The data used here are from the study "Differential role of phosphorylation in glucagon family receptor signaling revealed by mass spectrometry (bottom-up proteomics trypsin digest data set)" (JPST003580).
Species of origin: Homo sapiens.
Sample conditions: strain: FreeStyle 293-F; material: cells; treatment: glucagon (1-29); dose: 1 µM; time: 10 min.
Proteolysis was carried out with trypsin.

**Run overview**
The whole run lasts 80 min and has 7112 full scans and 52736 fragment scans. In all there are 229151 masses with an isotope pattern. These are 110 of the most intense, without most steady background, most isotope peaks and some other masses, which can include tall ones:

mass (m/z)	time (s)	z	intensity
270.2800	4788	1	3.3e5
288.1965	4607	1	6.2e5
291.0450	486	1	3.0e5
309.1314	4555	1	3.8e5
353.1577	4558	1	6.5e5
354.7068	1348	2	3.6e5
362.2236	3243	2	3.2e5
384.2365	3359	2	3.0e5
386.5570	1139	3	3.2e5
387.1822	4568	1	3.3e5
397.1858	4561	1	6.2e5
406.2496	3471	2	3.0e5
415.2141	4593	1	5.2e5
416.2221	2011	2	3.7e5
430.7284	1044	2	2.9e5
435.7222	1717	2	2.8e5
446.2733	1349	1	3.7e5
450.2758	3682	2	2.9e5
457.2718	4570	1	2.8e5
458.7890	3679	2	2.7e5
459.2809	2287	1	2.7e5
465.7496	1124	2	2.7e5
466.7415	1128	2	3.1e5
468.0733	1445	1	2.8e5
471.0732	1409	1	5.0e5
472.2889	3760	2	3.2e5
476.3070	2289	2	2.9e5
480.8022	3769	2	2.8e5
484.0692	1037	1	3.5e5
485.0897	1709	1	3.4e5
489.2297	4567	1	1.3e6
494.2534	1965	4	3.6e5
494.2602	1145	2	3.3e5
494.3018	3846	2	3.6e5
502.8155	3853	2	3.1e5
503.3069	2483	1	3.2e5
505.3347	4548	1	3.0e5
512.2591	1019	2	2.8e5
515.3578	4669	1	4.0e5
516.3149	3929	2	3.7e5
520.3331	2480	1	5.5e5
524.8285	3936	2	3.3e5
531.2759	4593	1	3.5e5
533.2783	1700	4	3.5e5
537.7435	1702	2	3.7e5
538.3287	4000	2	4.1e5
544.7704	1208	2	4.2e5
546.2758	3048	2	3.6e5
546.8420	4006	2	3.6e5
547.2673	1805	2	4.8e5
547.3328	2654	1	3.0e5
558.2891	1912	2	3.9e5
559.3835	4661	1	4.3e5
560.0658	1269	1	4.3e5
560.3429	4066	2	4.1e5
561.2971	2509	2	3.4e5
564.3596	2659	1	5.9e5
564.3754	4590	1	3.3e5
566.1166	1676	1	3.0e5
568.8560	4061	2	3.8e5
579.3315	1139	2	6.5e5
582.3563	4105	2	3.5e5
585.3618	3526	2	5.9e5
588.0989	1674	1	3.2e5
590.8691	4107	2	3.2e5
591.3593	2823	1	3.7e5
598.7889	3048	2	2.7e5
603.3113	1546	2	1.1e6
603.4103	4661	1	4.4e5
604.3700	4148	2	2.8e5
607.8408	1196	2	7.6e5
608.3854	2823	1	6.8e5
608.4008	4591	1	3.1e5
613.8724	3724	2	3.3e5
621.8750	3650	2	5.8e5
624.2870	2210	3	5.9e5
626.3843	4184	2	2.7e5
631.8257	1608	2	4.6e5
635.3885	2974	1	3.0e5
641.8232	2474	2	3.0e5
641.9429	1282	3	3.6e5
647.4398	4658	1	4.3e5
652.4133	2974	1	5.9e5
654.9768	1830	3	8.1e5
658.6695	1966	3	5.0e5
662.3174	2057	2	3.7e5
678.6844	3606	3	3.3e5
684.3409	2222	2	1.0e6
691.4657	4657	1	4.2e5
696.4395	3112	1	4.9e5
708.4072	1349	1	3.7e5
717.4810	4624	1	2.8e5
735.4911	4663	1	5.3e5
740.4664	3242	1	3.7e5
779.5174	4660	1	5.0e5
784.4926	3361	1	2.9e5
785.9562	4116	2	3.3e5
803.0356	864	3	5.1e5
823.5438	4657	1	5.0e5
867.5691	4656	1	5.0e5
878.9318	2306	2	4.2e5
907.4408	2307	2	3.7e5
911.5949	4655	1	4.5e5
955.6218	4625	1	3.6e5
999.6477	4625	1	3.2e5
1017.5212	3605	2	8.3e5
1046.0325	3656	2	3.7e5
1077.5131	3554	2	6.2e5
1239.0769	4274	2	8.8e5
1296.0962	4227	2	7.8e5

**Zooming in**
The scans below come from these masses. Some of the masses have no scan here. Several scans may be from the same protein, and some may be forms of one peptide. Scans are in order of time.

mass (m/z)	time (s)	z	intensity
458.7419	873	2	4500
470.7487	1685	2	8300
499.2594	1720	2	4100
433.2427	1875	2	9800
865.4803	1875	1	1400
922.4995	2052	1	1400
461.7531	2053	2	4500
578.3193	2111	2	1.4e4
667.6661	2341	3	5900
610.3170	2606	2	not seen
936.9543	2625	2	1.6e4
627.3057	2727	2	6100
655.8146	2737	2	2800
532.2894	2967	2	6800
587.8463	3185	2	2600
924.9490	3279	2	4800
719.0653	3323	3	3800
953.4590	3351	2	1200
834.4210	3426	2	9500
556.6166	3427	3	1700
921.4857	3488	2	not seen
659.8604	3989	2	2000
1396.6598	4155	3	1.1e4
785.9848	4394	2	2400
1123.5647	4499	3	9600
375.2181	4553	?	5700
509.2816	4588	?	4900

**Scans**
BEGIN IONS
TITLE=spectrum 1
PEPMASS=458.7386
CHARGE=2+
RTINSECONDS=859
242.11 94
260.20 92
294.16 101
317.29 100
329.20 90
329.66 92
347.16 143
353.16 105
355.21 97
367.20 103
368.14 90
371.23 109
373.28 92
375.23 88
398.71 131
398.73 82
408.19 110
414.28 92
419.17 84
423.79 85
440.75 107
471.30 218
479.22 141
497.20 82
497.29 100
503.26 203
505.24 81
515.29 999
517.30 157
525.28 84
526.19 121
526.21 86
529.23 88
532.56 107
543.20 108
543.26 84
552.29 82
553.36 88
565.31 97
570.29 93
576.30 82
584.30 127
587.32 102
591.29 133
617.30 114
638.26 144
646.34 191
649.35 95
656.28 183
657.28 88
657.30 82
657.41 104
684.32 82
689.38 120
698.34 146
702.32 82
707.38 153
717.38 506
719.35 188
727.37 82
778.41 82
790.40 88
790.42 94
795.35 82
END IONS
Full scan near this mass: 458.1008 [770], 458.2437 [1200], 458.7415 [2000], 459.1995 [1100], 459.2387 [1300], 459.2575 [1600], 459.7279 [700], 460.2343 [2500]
Matched peaks:
260.20 y(2)
517.30 y(4)
646.34 y(5)
717.38 y(6)
529.23 b(5)
657.28 b(6)
371.23 y(3)-NH3
Suggested sequence: [Carbamidomethyl]-AAAEEQIK
Confidence in the match: tentative
From: Importin-9 (IPO9, Q96P70), if the peptide is right

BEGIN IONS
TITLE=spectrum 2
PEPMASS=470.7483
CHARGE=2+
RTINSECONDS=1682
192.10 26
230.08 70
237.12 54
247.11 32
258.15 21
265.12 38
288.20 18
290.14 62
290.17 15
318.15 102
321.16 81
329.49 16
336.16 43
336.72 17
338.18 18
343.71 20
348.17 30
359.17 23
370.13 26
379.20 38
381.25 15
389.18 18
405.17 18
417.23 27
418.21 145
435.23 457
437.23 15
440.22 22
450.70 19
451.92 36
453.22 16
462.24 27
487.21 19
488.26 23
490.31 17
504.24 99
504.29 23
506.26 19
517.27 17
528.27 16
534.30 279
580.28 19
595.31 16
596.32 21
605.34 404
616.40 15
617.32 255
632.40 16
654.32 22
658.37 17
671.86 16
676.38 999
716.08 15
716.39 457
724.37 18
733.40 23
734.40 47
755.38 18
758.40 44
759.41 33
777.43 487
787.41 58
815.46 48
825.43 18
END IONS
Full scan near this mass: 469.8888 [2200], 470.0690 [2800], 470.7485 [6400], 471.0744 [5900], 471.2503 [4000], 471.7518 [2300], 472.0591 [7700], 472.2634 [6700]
Matched peaks:
338.18 y(2)
435.23 y(3)
534.30 y(4)
605.34 y(5)
676.38 y(6)
777.43 y(7)
265.12 b(2)
336.16 b(3)
506.26 b(5)
321.16 y(2)-NH3
418.21 y(3)-NH3
517.27 y(4)-NH3
759.41 y(7)-H2O
247.11 b(2)-H2O
318.15 b(3)-H2O
389.18 b(4)-H2O
237.12 a(2)
462.24 precursor-NH3 2+
Suggested sequence: YTAAVPYR
Confidence in the match: confident
From: 7-dehydrocholesterol reductase (DHCR7, Q9UBM7)

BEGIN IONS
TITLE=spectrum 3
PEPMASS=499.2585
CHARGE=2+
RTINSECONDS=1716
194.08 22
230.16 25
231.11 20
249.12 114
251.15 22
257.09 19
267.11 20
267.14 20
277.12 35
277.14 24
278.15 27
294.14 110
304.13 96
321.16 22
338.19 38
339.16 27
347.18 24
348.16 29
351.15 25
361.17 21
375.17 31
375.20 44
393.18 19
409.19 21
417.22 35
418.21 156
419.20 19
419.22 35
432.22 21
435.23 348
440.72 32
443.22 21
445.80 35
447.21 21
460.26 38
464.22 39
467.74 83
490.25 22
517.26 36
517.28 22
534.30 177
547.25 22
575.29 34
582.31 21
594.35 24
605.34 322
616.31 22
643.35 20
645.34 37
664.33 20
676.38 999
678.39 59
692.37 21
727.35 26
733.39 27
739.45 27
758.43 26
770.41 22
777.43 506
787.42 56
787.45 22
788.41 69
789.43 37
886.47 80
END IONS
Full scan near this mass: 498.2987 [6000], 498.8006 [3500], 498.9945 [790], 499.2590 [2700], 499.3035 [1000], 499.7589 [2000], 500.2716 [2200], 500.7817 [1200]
Against scan 2, the neutral mass is about 57.02 Da heavier. The peaks in common include that scan's y(2), y(3), y(4), y(5), y(6) and y(7). Moved by the same mass: scan 2's b(3) to 393.18.
Matched peaks:
338.19 y(2)
435.23 y(3)
534.30 y(4)
605.34 y(5)
676.38 y(6)
777.43 y(7)
393.18 b(3)
464.22 b(4)
321.16 y(2)-NH3
418.21 y(3)-NH3
517.28 y(4)-NH3
304.13 b(2)-H2O
375.17 b(3)-H2O
294.14 a(2)
490.25 precursor-H2O 2+
Suggested sequence: [Carbamidomethyl]-YTAAVPYR
Confidence in the match: fairly confident
From: 7-dehydrocholesterol reductase (DHCR7, Q9UBM7)

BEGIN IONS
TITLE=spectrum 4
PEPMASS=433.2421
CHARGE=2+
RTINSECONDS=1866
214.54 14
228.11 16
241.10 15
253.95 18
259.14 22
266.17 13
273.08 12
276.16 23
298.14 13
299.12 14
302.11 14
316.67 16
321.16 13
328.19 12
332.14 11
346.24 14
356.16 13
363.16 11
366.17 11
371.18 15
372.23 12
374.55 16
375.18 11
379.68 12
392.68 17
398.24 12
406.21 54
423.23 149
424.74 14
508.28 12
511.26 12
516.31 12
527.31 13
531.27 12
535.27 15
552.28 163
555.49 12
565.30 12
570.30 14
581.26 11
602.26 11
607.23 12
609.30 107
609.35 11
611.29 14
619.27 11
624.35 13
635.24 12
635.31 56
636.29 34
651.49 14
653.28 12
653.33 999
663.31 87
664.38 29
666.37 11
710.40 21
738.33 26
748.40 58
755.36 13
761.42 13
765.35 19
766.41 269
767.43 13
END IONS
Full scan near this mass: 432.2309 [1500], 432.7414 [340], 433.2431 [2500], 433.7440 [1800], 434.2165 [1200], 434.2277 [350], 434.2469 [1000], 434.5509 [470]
Matched peaks:
276.16 y(2)
423.23 y(3)
552.28 y(4)
653.33 y(5)
766.41 y(6)
259.14 y(2)-NH3
406.21 y(3)-NH3
635.31 y(5)-H2O
636.29 y(5)-NH3
748.40 y(6)-H2O
Suggested sequence: VLTEFTR
Confidence in the match: confident
From: Importin-9 (IPO9, Q96P70)

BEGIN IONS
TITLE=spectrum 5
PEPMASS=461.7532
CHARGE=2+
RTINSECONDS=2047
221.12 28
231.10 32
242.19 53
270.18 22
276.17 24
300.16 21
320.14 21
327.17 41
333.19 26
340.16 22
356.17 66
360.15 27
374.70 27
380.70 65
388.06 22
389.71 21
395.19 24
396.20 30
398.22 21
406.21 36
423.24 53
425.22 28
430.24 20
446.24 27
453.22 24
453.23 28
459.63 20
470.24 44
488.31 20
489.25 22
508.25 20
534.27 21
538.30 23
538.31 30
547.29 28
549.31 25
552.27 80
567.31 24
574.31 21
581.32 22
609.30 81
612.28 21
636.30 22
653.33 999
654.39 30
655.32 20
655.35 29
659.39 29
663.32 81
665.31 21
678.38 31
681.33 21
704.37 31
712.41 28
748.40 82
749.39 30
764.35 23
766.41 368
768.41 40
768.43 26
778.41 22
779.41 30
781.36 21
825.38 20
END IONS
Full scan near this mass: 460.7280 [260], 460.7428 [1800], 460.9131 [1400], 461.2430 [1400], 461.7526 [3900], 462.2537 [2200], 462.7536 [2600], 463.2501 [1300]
Compared with scan 4, the neutral mass is about 57.02 Da heavier. Shared peaks include that scan's y(3), y(4), y(5) and y(6).
Matched peaks:
423.24 y(3)
552.27 y(4)
653.33 y(5)
766.41 y(6)
270.18 b(2)
406.21 y(3)-NH3
534.27 y(4)-H2O
636.30 y(5)-NH3
748.40 y(6)-H2O
374.70 y(6)-H2O 2+
242.19 a(2)
231.10 internal TE
Suggested sequence: [Carbamidomethyl]-VLTEFTR
Confidence in the match: fairly confident
From: Importin-9 (IPO9, Q96P70)

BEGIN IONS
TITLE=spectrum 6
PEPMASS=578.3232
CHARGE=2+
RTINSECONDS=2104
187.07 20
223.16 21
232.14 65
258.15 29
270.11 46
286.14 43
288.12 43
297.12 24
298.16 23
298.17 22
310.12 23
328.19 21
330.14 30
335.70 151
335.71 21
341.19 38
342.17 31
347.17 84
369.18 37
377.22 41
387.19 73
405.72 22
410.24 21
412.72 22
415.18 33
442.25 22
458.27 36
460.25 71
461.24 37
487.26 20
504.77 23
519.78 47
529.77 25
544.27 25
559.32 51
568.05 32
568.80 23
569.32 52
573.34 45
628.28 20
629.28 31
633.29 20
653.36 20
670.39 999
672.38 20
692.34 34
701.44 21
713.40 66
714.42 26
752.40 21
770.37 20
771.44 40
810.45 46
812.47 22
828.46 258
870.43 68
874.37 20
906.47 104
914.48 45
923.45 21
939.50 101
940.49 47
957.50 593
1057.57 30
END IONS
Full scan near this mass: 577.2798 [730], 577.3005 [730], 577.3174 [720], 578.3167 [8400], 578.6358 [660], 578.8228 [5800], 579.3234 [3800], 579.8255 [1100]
Matched peaks:
232.14 y(2)
347.17 y(3)
460.25 y(4)
573.34 y(5)
670.39 y(6)
335.70 y(6) 2+
771.44 y(7)
828.46 y(8)
957.50 y(9)
328.19 b(3)
330.14 y(3)-NH3
442.25 y(4)-H2O
653.36 y(6)-NH3
377.22 y(7)-H2O 2+
810.45 y(8)-H2O
405.72 y(8)-H2O 2+
939.50 y(9)-H2O
940.49 y(9)-NH3
519.78 y(10)-H2O 2+
569.32 precursor-H2O 2+
187.07 internal EG
270.11 internal EGT-H2O
286.14 internal VEG
288.12 internal EGT
387.19 internal VEGT
Suggested sequence: VVEGTPLIDGR
Confidence in the match: confident
From: Delta(14)-sterol reductase LBR (LBR, Q14739)

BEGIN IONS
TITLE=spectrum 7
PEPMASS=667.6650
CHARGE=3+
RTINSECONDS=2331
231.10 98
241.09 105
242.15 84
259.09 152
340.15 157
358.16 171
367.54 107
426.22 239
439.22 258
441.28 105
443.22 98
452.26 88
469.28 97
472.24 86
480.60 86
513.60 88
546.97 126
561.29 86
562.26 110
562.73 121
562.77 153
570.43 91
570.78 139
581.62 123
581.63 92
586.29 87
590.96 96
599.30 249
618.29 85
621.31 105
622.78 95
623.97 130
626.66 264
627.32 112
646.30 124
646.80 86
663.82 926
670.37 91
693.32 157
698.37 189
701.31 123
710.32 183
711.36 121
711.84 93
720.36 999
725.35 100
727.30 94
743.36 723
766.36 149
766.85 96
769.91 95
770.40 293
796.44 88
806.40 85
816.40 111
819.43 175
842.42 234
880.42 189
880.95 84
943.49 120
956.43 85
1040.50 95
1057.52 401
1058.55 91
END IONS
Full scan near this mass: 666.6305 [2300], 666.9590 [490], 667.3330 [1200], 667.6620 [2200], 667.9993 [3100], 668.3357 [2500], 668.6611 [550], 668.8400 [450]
Matched peaks:
693.32 y(6)
806.40 y(7)
472.24 y(8) 2+
710.32 y(12) 2+
766.85 y(13) 2+
816.40 y(14) 2+
880.42 y(15) 2+
242.15 b(2)
469.28 b(4)
701.31 y(12)-H2O 2+
452.26 b(4)-NH3
1040.50 b(9)-H2O
441.28 a(4)
Suggested sequence: LQQVLQ[Deamidated]MESHIQSTSDR
Confidence in the match: leaning
From: Importin subunit beta-1 (KPNB1, Q14974), if the peptide is right

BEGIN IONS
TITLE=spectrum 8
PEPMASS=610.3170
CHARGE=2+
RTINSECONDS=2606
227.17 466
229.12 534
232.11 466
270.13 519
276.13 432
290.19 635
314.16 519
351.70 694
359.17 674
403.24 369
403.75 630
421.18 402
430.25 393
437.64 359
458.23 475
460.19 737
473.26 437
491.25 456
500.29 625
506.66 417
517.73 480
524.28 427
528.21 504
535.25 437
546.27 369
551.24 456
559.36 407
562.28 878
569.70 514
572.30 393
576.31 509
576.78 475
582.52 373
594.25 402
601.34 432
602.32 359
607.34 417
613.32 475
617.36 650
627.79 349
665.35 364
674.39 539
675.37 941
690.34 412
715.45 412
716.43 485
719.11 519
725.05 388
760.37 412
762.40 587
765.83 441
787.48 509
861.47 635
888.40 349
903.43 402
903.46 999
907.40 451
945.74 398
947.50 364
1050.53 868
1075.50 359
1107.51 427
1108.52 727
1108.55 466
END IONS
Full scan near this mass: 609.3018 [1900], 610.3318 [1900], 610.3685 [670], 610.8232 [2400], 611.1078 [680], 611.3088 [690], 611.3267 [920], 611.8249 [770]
Matched peaks:
491.25 y(5)
562.28 y(6)
675.37 y(7)
762.40 y(8)
861.47 y(9)
524.28 y(10) 2+
359.17 b(3)
Suggested sequence: TAWVSLATGGEK
Confidence in the match: confident
From: Coatomer subunit epsilon (COPE, O14579)

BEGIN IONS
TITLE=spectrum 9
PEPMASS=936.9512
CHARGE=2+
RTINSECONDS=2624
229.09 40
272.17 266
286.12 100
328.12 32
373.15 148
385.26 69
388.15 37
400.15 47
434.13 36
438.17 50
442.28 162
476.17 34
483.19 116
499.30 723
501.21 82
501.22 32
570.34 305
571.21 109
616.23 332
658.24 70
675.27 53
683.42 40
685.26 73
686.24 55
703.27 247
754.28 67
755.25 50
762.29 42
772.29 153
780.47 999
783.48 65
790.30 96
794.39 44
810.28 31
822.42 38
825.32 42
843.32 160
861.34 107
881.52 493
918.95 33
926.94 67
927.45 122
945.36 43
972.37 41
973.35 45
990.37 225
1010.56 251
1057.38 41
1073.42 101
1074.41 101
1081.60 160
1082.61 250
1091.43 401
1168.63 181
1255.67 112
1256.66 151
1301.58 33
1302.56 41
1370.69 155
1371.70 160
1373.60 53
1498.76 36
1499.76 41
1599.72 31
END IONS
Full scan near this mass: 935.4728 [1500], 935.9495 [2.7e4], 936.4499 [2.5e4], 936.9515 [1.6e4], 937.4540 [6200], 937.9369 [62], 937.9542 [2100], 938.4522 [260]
Matched peaks:
442.28 y(4)
1371.70 y(12)
286.12 b(3)
501.21 b(6)
483.19 b(6)-H2O
927.45 precursor-H2O 2+
Suggested sequence: GNNASGMGGHRM[Oxidation]FPGPLR at M+1
Confidence in the match: doubtful
Also possible: GNNASGM[Oxidation]GGHRMFPGPLR at M+1 [doubtful]
From: Uncharacterized protein EXOC3-AS1 (EXOC3-AS1, Q8N2X6), if the peptide is right

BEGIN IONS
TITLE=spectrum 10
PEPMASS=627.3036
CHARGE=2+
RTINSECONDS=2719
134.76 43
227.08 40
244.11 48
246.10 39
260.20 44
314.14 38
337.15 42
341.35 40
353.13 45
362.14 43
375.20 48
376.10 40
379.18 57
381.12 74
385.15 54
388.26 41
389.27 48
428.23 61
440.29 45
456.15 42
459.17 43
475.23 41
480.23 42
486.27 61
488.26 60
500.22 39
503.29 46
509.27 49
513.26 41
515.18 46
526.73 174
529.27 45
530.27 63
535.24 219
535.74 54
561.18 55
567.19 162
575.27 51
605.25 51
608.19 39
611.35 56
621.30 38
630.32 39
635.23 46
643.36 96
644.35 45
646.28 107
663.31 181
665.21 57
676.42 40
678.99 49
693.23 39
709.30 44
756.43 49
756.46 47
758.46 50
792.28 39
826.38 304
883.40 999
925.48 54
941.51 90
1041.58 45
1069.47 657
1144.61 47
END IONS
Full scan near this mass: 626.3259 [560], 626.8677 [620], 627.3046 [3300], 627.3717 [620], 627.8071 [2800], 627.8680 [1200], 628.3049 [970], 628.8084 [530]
Matched peaks:
260.20 y(2)
388.26 y(3)
503.29 y(4)
663.31 y(5)
826.38 y(6)
883.40 y(7)
1069.47 y(8)
535.24 y(8) 2+
428.23 b(4)
646.28 y(5)-NH3
526.73 y(8)-NH3 2+
244.11 internal WG
381.12 internal GYC[Carbamidomethyl]
567.19 internal YC[Carbamidomethyl]DQ
Suggested sequence: AIWGYC[Carbamidomethyl]DQLK
Confidence in the match: confident
From: Importin-9 (IPO9, Q96P70)

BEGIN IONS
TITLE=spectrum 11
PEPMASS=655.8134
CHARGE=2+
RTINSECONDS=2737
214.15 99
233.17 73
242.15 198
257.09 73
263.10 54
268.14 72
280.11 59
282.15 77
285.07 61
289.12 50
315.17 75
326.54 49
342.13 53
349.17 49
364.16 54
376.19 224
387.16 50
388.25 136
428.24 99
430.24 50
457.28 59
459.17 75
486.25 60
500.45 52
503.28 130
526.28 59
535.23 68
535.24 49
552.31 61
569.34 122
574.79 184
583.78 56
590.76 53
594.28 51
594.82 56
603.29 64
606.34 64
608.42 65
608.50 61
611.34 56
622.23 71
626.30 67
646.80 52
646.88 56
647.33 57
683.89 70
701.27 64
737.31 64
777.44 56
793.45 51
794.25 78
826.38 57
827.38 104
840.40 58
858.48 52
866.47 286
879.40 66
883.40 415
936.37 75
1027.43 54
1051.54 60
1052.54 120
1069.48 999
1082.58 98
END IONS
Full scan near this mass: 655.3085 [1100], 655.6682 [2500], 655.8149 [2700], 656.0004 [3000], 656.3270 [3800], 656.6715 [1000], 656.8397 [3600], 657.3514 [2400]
Compared with scan 10, the neutral mass is about 57.02 Da heavier. The peaks in common include that scan's y(3), y(4), y(6), y(7), y(8) and y(8) 2+.
Matched peaks:
388.25 y(3)
503.28 y(4)
826.38 y(6)
883.40 y(7)
1069.48 y(8)
535.24 y(8) 2+
242.15 b(2)
428.24 b(3)
486.25 y(4)-NH3
214.15 a(2)
646.80 precursor-H2O 2+
Suggested sequence: [Carbamidomethyl]-AIWGYC[Carbamidomethyl]DQLK
Confidence in the match: leaning
From: Importin-9 (IPO9, Q96P70), if the peptide is right

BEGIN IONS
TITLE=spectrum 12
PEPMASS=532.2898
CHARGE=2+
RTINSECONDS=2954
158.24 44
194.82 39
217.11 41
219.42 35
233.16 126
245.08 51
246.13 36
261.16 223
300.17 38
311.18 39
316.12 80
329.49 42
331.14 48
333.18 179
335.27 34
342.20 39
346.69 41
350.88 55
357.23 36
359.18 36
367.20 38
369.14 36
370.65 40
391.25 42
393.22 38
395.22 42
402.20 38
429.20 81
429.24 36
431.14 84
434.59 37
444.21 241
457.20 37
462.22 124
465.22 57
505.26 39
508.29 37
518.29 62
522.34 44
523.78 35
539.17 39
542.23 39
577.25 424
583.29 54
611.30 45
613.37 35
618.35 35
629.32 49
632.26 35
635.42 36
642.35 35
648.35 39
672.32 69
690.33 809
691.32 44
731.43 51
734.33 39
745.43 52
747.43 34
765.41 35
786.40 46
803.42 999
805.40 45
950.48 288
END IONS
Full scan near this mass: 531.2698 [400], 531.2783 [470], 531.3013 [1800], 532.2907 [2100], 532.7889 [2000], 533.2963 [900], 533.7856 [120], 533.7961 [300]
Matched peaks:
333.18 y(3)
462.22 y(4)
577.25 y(5)
690.33 y(6)
803.42 y(7)
950.48 y(8)
261.16 b(2)
444.21 y(4)-H2O
672.32 y(6)-H2O
786.40 y(7)-NH3
233.16 a(2)
523.78 precursor-NH3 2+
245.08 internal DE
429.20 internal LDEA
431.14 internal DEAD
Suggested sequence: LFILDEADK
Confidence in the match: confident
From: Probable ATP-dependent RNA helicase DDX20 (DDX20, Q9UHI6)

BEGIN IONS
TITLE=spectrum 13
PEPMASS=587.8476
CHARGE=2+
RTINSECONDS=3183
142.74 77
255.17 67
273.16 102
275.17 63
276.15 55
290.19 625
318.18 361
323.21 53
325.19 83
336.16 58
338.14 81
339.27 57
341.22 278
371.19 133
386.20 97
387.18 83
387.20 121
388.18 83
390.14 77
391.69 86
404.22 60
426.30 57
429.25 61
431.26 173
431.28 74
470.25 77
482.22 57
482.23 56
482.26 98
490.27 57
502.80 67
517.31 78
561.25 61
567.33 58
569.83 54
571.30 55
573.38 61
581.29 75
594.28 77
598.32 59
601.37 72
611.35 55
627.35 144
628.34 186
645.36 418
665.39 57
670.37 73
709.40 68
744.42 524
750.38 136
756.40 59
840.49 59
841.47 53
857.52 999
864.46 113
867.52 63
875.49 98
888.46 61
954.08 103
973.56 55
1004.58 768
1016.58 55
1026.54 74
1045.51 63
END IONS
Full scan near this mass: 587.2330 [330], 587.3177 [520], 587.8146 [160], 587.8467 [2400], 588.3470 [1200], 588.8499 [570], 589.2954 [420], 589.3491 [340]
Matched peaks:
276.15 y(2)
404.22 y(3)
645.36 y(5)
744.42 y(6)
857.52 y(7)
1004.58 y(8)
502.80 y(8) 2+
318.18 b(2)
431.26 b(3)
386.20 y(3)-H2O
387.18 y(3)-NH3
627.35 y(5)-H2O
628.34 y(5)-NH3
840.49 y(7)-NH3
290.19 a(2)
341.22 internal LVQ
371.19 internal LQE
Suggested sequence: [Carbamidomethyl]-LFLVQLQEK
Confidence in the match: fairly confident
From: Cleavage and polyadenylation specificity factor subunit 5 (NUDT21, O43809)

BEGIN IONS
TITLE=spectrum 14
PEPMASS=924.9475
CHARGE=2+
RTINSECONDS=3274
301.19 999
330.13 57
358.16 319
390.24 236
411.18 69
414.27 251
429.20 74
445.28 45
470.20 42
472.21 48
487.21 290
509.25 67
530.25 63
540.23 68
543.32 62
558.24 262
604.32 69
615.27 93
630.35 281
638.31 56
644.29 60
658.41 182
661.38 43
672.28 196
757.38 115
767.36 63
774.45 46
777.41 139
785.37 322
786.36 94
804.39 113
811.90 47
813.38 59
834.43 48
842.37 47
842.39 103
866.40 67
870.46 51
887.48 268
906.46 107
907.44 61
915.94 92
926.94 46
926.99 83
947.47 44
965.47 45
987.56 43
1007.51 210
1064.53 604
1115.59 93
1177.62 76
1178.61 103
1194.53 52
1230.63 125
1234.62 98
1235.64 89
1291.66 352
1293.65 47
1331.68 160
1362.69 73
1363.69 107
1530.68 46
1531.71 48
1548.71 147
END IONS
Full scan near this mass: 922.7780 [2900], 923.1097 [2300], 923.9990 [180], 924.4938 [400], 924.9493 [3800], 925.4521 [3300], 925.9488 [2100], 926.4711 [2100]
Matched peaks:
301.19 y(3)
414.27 y(4)
543.32 y(5)
630.35 y(6)
777.41 y(7)
906.46 y(8)
1007.51 y(9)
1064.53 y(10)
1177.62 y(11)
1234.62 y(12)
1291.66 y(13)
1362.69 y(14)
358.16 b(3)
487.21 b(4)
558.24 b(5)
615.27 b(6)
672.28 b(7)
785.37 b(8)
842.39 b(9)
1548.71 b(15)
540.23 b(5)-H2O
767.36 b(8)-H2O
1530.68 b(15)-H2O
530.25 a(5)
644.29 a(7)
757.38 a(8)
915.94 precursor-H2O 2+
330.13 internal EEA
1363.69 y(14) M+1
Suggested sequence: DLEEAGGLGTEFSELPGK
Confidence in the match: confident
From: Nestin (NES, P48681)

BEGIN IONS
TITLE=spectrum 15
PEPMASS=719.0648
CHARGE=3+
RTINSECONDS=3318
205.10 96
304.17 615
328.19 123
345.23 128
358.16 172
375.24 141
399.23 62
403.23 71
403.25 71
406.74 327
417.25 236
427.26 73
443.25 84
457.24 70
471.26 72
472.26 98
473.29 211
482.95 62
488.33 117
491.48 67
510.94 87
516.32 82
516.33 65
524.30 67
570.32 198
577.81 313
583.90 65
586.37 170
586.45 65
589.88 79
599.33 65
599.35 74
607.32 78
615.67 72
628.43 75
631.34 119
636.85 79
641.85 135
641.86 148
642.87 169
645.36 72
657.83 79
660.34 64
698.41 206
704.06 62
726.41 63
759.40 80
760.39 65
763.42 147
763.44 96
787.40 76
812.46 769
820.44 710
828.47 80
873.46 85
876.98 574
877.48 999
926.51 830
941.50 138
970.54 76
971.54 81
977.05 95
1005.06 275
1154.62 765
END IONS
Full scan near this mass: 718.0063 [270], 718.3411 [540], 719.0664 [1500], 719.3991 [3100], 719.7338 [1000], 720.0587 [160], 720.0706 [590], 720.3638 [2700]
Matched peaks:
345.23 y(3)
473.29 y(4)
586.37 y(5)
812.46 y(7)
406.74 y(7) 2+
970.54 y(9)
1154.62 y(11)
577.81 y(11) 2+
641.86 y(12) 2+
698.41 y(13) 2+
820.44 y(15) 2+
876.98 y(16) 2+
926.51 y(17) 2+
205.10 b(2)
304.17 b(3)
403.23 b(4)
516.32 b(5)
631.34 b(6)
760.39 b(7)
873.46 b(8)
636.85 b(12) 2+
941.50 b(18) 2+
375.24 a(4)
488.33 a(5)
328.19 internal VLD
358.16 internal LDE
427.26 internal VVLD
877.48 y(16) 2+ M+1
971.54 y(9) M+1
Suggested sequence: FGVVLDEIKPSSAPELQAVR
Confidence in the match: confident
From: Coatomer subunit epsilon (COPE, O14579)

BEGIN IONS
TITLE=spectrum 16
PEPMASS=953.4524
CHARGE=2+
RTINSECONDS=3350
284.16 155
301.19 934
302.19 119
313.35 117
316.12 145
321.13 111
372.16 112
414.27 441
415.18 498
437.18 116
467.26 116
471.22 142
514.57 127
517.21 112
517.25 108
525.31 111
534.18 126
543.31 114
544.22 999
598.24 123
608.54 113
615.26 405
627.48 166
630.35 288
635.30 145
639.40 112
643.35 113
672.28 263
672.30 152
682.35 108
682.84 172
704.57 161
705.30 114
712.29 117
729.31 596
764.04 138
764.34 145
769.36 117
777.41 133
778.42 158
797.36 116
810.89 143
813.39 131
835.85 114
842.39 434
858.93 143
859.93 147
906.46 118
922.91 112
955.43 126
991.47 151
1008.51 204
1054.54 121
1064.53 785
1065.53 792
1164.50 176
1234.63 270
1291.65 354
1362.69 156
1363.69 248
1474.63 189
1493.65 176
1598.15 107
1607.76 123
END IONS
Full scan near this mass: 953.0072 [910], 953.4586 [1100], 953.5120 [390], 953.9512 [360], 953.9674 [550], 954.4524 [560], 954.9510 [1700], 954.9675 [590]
Compared with scan 14, this peptide measures about 57.01 Da heavier. Recurring here: that scan's y(4), y(6), y(7), y(8), y(10), y(12), y(13) and y(14). Moved by the same mass: scan 14's b(3) to 415.18, b(4) to 544.22, b(5) to 615.26, b(6) to 672.28, b(7) to 729.31.
Matched peaks:
301.19 y(3)
414.27 y(4)
543.31 y(5)
630.35 y(6)
777.41 y(7)
906.46 y(8)
1064.53 y(10)
1234.63 y(12)
1291.65 y(13)
1362.69 y(14)
810.89 y(16) 2+
415.18 b(3)
544.22 b(4)
615.26 b(5)
672.28 b(6)
729.31 b(7)
842.39 b(8)
284.16 y(3)-NH3
858.93 y(17)-NH3 2+
1474.63 b(14)-H2O
1065.53 y(10) M+1
1363.69 y(14) M+1
Suggested sequence: [Carbamidomethyl]-DLEEAGGLGTEFSELPGK
Confidence in the match: leaning
From: Nestin (NES, P48681), if the peptide is right

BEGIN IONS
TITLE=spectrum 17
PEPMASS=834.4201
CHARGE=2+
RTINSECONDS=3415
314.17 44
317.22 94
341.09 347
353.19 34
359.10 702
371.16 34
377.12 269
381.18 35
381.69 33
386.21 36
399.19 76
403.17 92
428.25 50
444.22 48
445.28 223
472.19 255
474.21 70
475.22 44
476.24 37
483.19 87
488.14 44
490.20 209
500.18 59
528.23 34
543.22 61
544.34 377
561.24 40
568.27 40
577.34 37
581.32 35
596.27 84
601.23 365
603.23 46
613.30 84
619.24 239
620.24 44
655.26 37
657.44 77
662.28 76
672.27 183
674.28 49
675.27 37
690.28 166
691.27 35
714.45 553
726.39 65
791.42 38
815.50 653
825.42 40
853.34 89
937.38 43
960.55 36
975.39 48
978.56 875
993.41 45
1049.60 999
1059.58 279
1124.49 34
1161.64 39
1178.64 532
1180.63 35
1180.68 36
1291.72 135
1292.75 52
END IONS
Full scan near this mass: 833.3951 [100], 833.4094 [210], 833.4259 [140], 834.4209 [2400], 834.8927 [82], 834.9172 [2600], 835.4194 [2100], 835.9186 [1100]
Matched peaks:
317.22 y(3)
445.28 y(4)
544.34 y(5)
657.44 y(6)
714.45 y(7)
815.50 y(8)
978.56 y(9)
1049.60 y(10)
1178.64 y(11)
1291.72 y(12)
726.39 y(13) 2+
377.12 b(3)
490.20 b(4)
619.24 b(5)
690.28 b(6)
853.34 b(7)
1124.49 b(10)
428.25 y(4)-NH3
960.55 y(9)-H2O
581.32 y(11)-NH3 2+
359.10 b(3)-H2O
472.19 b(4)-H2O
601.23 b(5)-H2O
672.27 b(6)-H2O
993.41 b(9)-H2O
662.28 a(6)
825.42 precursor-H2O 2+
314.17 internal LEA
403.17 internal C[Carbamidomethyl]LE
474.21 internal C[Carbamidomethyl]LEA
Suggested sequence: ESC[Carbamidomethyl]LEAYTGIVQGLK
Confidence in the match: confident
From: Importin subunit beta-1 (KPNB1, Q14974)

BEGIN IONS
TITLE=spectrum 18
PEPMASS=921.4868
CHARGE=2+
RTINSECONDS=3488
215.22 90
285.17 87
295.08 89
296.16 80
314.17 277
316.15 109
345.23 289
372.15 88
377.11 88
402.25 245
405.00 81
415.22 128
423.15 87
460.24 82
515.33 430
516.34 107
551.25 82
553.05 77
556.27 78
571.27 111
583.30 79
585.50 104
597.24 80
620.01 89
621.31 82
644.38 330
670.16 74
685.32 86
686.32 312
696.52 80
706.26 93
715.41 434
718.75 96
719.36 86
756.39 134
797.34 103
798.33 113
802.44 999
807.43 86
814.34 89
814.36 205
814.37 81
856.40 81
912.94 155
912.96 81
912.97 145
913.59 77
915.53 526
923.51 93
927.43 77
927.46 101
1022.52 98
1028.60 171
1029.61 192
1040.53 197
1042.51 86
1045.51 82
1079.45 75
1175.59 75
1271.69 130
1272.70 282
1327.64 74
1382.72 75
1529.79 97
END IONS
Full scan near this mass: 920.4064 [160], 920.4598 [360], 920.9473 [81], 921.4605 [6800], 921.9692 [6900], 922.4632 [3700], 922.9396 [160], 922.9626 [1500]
Matched peaks:
345.23 y(3)
402.25 y(4)
515.33 y(5)
644.38 y(6)
715.41 y(7)
802.44 y(8)
915.53 y(9)
1028.60 y(10)
1271.69 y(12)
314.17 b(3)
571.27 b(5)
685.32 b(6)
814.36 b(7)
927.43 b(8)
1040.53 b(9)
1327.64 b(12)
1382.72 y(13)-NH3
756.39 y(14)-NH3 2+
296.16 b(3)-H2O
797.34 b(7)-NH3
1022.52 b(9)-H2O
912.97 precursor-NH3 2+
Suggested sequence: ALEEQNELLSAELGGLR
Confidence in the match: confident
From: Nestin (NES, P48681)

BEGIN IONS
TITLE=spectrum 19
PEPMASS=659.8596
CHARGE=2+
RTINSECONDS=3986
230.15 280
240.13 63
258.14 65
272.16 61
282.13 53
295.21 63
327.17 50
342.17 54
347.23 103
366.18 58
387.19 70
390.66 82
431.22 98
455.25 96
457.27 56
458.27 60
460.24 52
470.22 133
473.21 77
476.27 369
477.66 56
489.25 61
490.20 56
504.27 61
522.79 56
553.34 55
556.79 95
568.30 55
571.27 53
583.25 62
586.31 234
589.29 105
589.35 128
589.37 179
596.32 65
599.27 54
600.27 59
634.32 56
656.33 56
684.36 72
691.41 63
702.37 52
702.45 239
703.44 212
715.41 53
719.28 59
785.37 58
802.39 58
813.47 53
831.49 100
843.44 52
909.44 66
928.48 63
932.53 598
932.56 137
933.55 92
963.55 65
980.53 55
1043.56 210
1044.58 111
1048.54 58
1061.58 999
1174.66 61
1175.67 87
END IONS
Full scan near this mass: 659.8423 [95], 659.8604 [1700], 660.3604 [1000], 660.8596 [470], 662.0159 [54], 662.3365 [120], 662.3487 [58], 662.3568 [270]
Matched peaks:
347.23 y(3)
476.27 y(4)
589.35 y(5)
702.45 y(6)
831.49 y(7)
932.53 y(8)
1061.58 y(9)
1174.66 y(10)
258.14 b(2)
387.19 b(3)
843.44 b(7)
813.47 y(7)-H2O
1043.56 y(9)-H2O
240.13 b(2)-H2O
470.22 b(4)-H2O
599.27 b(5)-H2O
230.15 a(2)
457.27 internal TEIL
Suggested sequence: [Carbamidomethyl]-SLETEILESLK
Confidence in the match: fairly confident
From: Nestin (NES, P48681)

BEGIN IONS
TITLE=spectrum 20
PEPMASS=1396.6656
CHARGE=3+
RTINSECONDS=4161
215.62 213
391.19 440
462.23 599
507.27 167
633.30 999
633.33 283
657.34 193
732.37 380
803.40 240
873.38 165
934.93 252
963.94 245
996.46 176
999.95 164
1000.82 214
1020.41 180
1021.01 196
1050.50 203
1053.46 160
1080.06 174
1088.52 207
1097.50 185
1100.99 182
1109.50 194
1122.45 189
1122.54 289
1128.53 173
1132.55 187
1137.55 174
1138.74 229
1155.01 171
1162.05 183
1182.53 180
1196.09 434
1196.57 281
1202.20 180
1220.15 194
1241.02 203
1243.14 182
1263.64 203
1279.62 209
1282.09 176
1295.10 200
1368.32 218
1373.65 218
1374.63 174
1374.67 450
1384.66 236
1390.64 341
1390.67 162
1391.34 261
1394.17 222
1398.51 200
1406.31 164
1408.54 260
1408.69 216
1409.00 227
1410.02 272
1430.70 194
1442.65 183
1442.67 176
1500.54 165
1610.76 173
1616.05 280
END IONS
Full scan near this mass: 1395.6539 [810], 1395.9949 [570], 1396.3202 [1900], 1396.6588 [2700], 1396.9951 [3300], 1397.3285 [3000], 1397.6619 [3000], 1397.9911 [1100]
Matched peaks: none made
Suggested sequence: no confident match

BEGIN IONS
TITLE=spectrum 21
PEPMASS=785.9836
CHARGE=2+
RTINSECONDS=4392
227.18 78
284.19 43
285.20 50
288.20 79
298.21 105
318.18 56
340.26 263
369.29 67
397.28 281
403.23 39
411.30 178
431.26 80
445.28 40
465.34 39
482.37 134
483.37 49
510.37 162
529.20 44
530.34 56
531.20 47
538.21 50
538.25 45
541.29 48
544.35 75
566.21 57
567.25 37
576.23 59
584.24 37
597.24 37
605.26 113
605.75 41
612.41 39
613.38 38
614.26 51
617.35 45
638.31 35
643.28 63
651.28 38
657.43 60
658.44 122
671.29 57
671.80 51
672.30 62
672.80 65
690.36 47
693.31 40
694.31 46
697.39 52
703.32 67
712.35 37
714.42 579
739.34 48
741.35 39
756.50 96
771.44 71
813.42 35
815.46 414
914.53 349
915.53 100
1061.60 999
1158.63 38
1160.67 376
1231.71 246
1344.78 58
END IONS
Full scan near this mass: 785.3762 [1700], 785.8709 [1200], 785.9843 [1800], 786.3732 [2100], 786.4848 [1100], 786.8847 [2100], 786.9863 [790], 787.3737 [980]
Matched peaks:
288.20 y(2)
403.23 y(3)
714.42 y(6)
815.46 y(7)
914.53 y(8)
1061.60 y(9)
1160.67 y(10)
1231.71 y(11)
1344.78 y(12)
227.18 b(2)
340.26 b(3)
411.30 b(4)
510.37 b(5)
657.43 b(6)
756.50 b(7)
697.39 y(6)-NH3
298.21 internal LLA
318.18 internal AVF
397.28 internal LLAV
431.26 internal LAVF
Suggested sequence: LLLAVFVTPLTDLR
Confidence in the match: confident
From: DNA mismatch repair protein Msh2 (MSH2, P43246)

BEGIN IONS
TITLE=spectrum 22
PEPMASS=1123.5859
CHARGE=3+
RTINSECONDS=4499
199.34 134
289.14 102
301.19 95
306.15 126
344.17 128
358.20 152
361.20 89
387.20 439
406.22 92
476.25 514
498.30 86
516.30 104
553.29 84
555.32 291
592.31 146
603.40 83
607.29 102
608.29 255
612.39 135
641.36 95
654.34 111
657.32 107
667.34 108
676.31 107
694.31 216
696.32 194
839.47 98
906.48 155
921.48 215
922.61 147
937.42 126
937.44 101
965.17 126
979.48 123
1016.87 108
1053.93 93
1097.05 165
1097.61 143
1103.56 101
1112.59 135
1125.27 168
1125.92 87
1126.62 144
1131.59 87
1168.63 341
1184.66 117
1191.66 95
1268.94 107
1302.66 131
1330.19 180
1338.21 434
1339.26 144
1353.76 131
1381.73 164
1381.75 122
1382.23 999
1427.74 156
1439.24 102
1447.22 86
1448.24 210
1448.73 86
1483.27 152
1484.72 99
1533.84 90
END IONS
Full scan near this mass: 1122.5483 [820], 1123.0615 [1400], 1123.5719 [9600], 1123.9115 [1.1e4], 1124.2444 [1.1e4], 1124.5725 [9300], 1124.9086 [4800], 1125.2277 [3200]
Matched peaks:
555.32 y(5)
654.34 y(12) 2+
1168.63 y(21) 2+
1338.21 y(24) 2+
1381.73 y(25) 2+
1447.22 y(26) 2+
306.15 b(2)
476.25 b(4)
607.29 b(5)
694.31 b(6)
1103.56 y(20)-NH3 2+
387.20 b(3)-H2O
676.31 b(6)-H2O
Suggested sequence: [Carbamidomethyl]-FTVAMSPELIQQFLQATVSGLHETQPPSVR
Confidence in the match: doubtful
From: Importin-9 (IPO9, Q96P70), if the peptide is right

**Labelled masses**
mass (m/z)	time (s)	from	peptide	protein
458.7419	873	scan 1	[Carbamidomethyl]-AAAEEQIK (only a guess)	IPO9, if the peptide is right
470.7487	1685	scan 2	YTAAVPYR	DHCR7
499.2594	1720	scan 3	[Carbamidomethyl]-YTAAVPYR	DHCR7
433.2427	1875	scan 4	VLTEFTR	IPO9
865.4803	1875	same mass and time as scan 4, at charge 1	VLTEFTR	IPO9
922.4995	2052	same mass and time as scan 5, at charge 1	[Carbamidomethyl]-VLTEFTR	IPO9
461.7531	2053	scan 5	[Carbamidomethyl]-VLTEFTR	IPO9
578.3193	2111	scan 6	VVEGTPLIDGR	LBR
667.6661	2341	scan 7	LQQVLQ[Deamidated]MESHIQSTSDR (uncertain)	KPNB1, if the peptide is right
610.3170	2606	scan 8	TAWVSLATGGEK	COPE
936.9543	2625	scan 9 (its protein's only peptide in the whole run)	GNNASGMGGHRM[Oxidation]FPGPLR at M+1 (only a guess)	EXOC3-AS1, if the peptide is right (rests on one peptide)
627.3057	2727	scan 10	AIWGYC[Carbamidomethyl]DQLK	IPO9
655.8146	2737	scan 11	[Carbamidomethyl]-AIWGYC[Carbamidomethyl]DQLK (uncertain)	IPO9, if the peptide is right
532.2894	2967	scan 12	LFILDEADK	DDX20
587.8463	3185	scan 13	[Carbamidomethyl]-LFLVQLQEK	NUDT21
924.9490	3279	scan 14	DLEEAGGLGTEFSELPGK	NES
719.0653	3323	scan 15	FGVVLDEIKPSSAPELQAVR	COPE
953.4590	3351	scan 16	[Carbamidomethyl]-DLEEAGGLGTEFSELPGK (uncertain)	NES, if the peptide is right
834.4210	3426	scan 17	ESC[Carbamidomethyl]LEAYTGIVQGLK	KPNB1
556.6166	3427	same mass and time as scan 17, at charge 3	ESC[Carbamidomethyl]LEAYTGIVQGLK	KPNB1
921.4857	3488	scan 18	ALEEQNELLSAELGGLR	NES
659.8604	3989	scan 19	[Carbamidomethyl]-SLETEILESLK	NES
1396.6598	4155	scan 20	no label	-
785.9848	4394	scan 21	LLLAVFVTPLTDLR	MSH2
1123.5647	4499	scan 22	[Carbamidomethyl]-FTVAMSPELIQQFLQATVSGLHETQPPSVR (only a guess)	IPO9, if the peptide is right
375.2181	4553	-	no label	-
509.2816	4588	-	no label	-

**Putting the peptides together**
- Scans 4, 5 and 10: 2 peptides of Importin-9 (IPO9, Q96P70). These scans cover residues 169-175 and 540-549 of its 1041 residues. Scans 1, 11 and 22 may belong here too.
- Scans 8 and 15: 2 peptides of Coatomer subunit epsilon (COPE, O14579). These scans cover residues 66-85 and 186-197 of its 308 residues.
- Scans 14, 18 and 19: 3 peptides of Nestin (NES, P48681). These scans cover residues 28-44, 820-830 and 1143-1160 of its 1621 residues. Scan 16 may belong here too.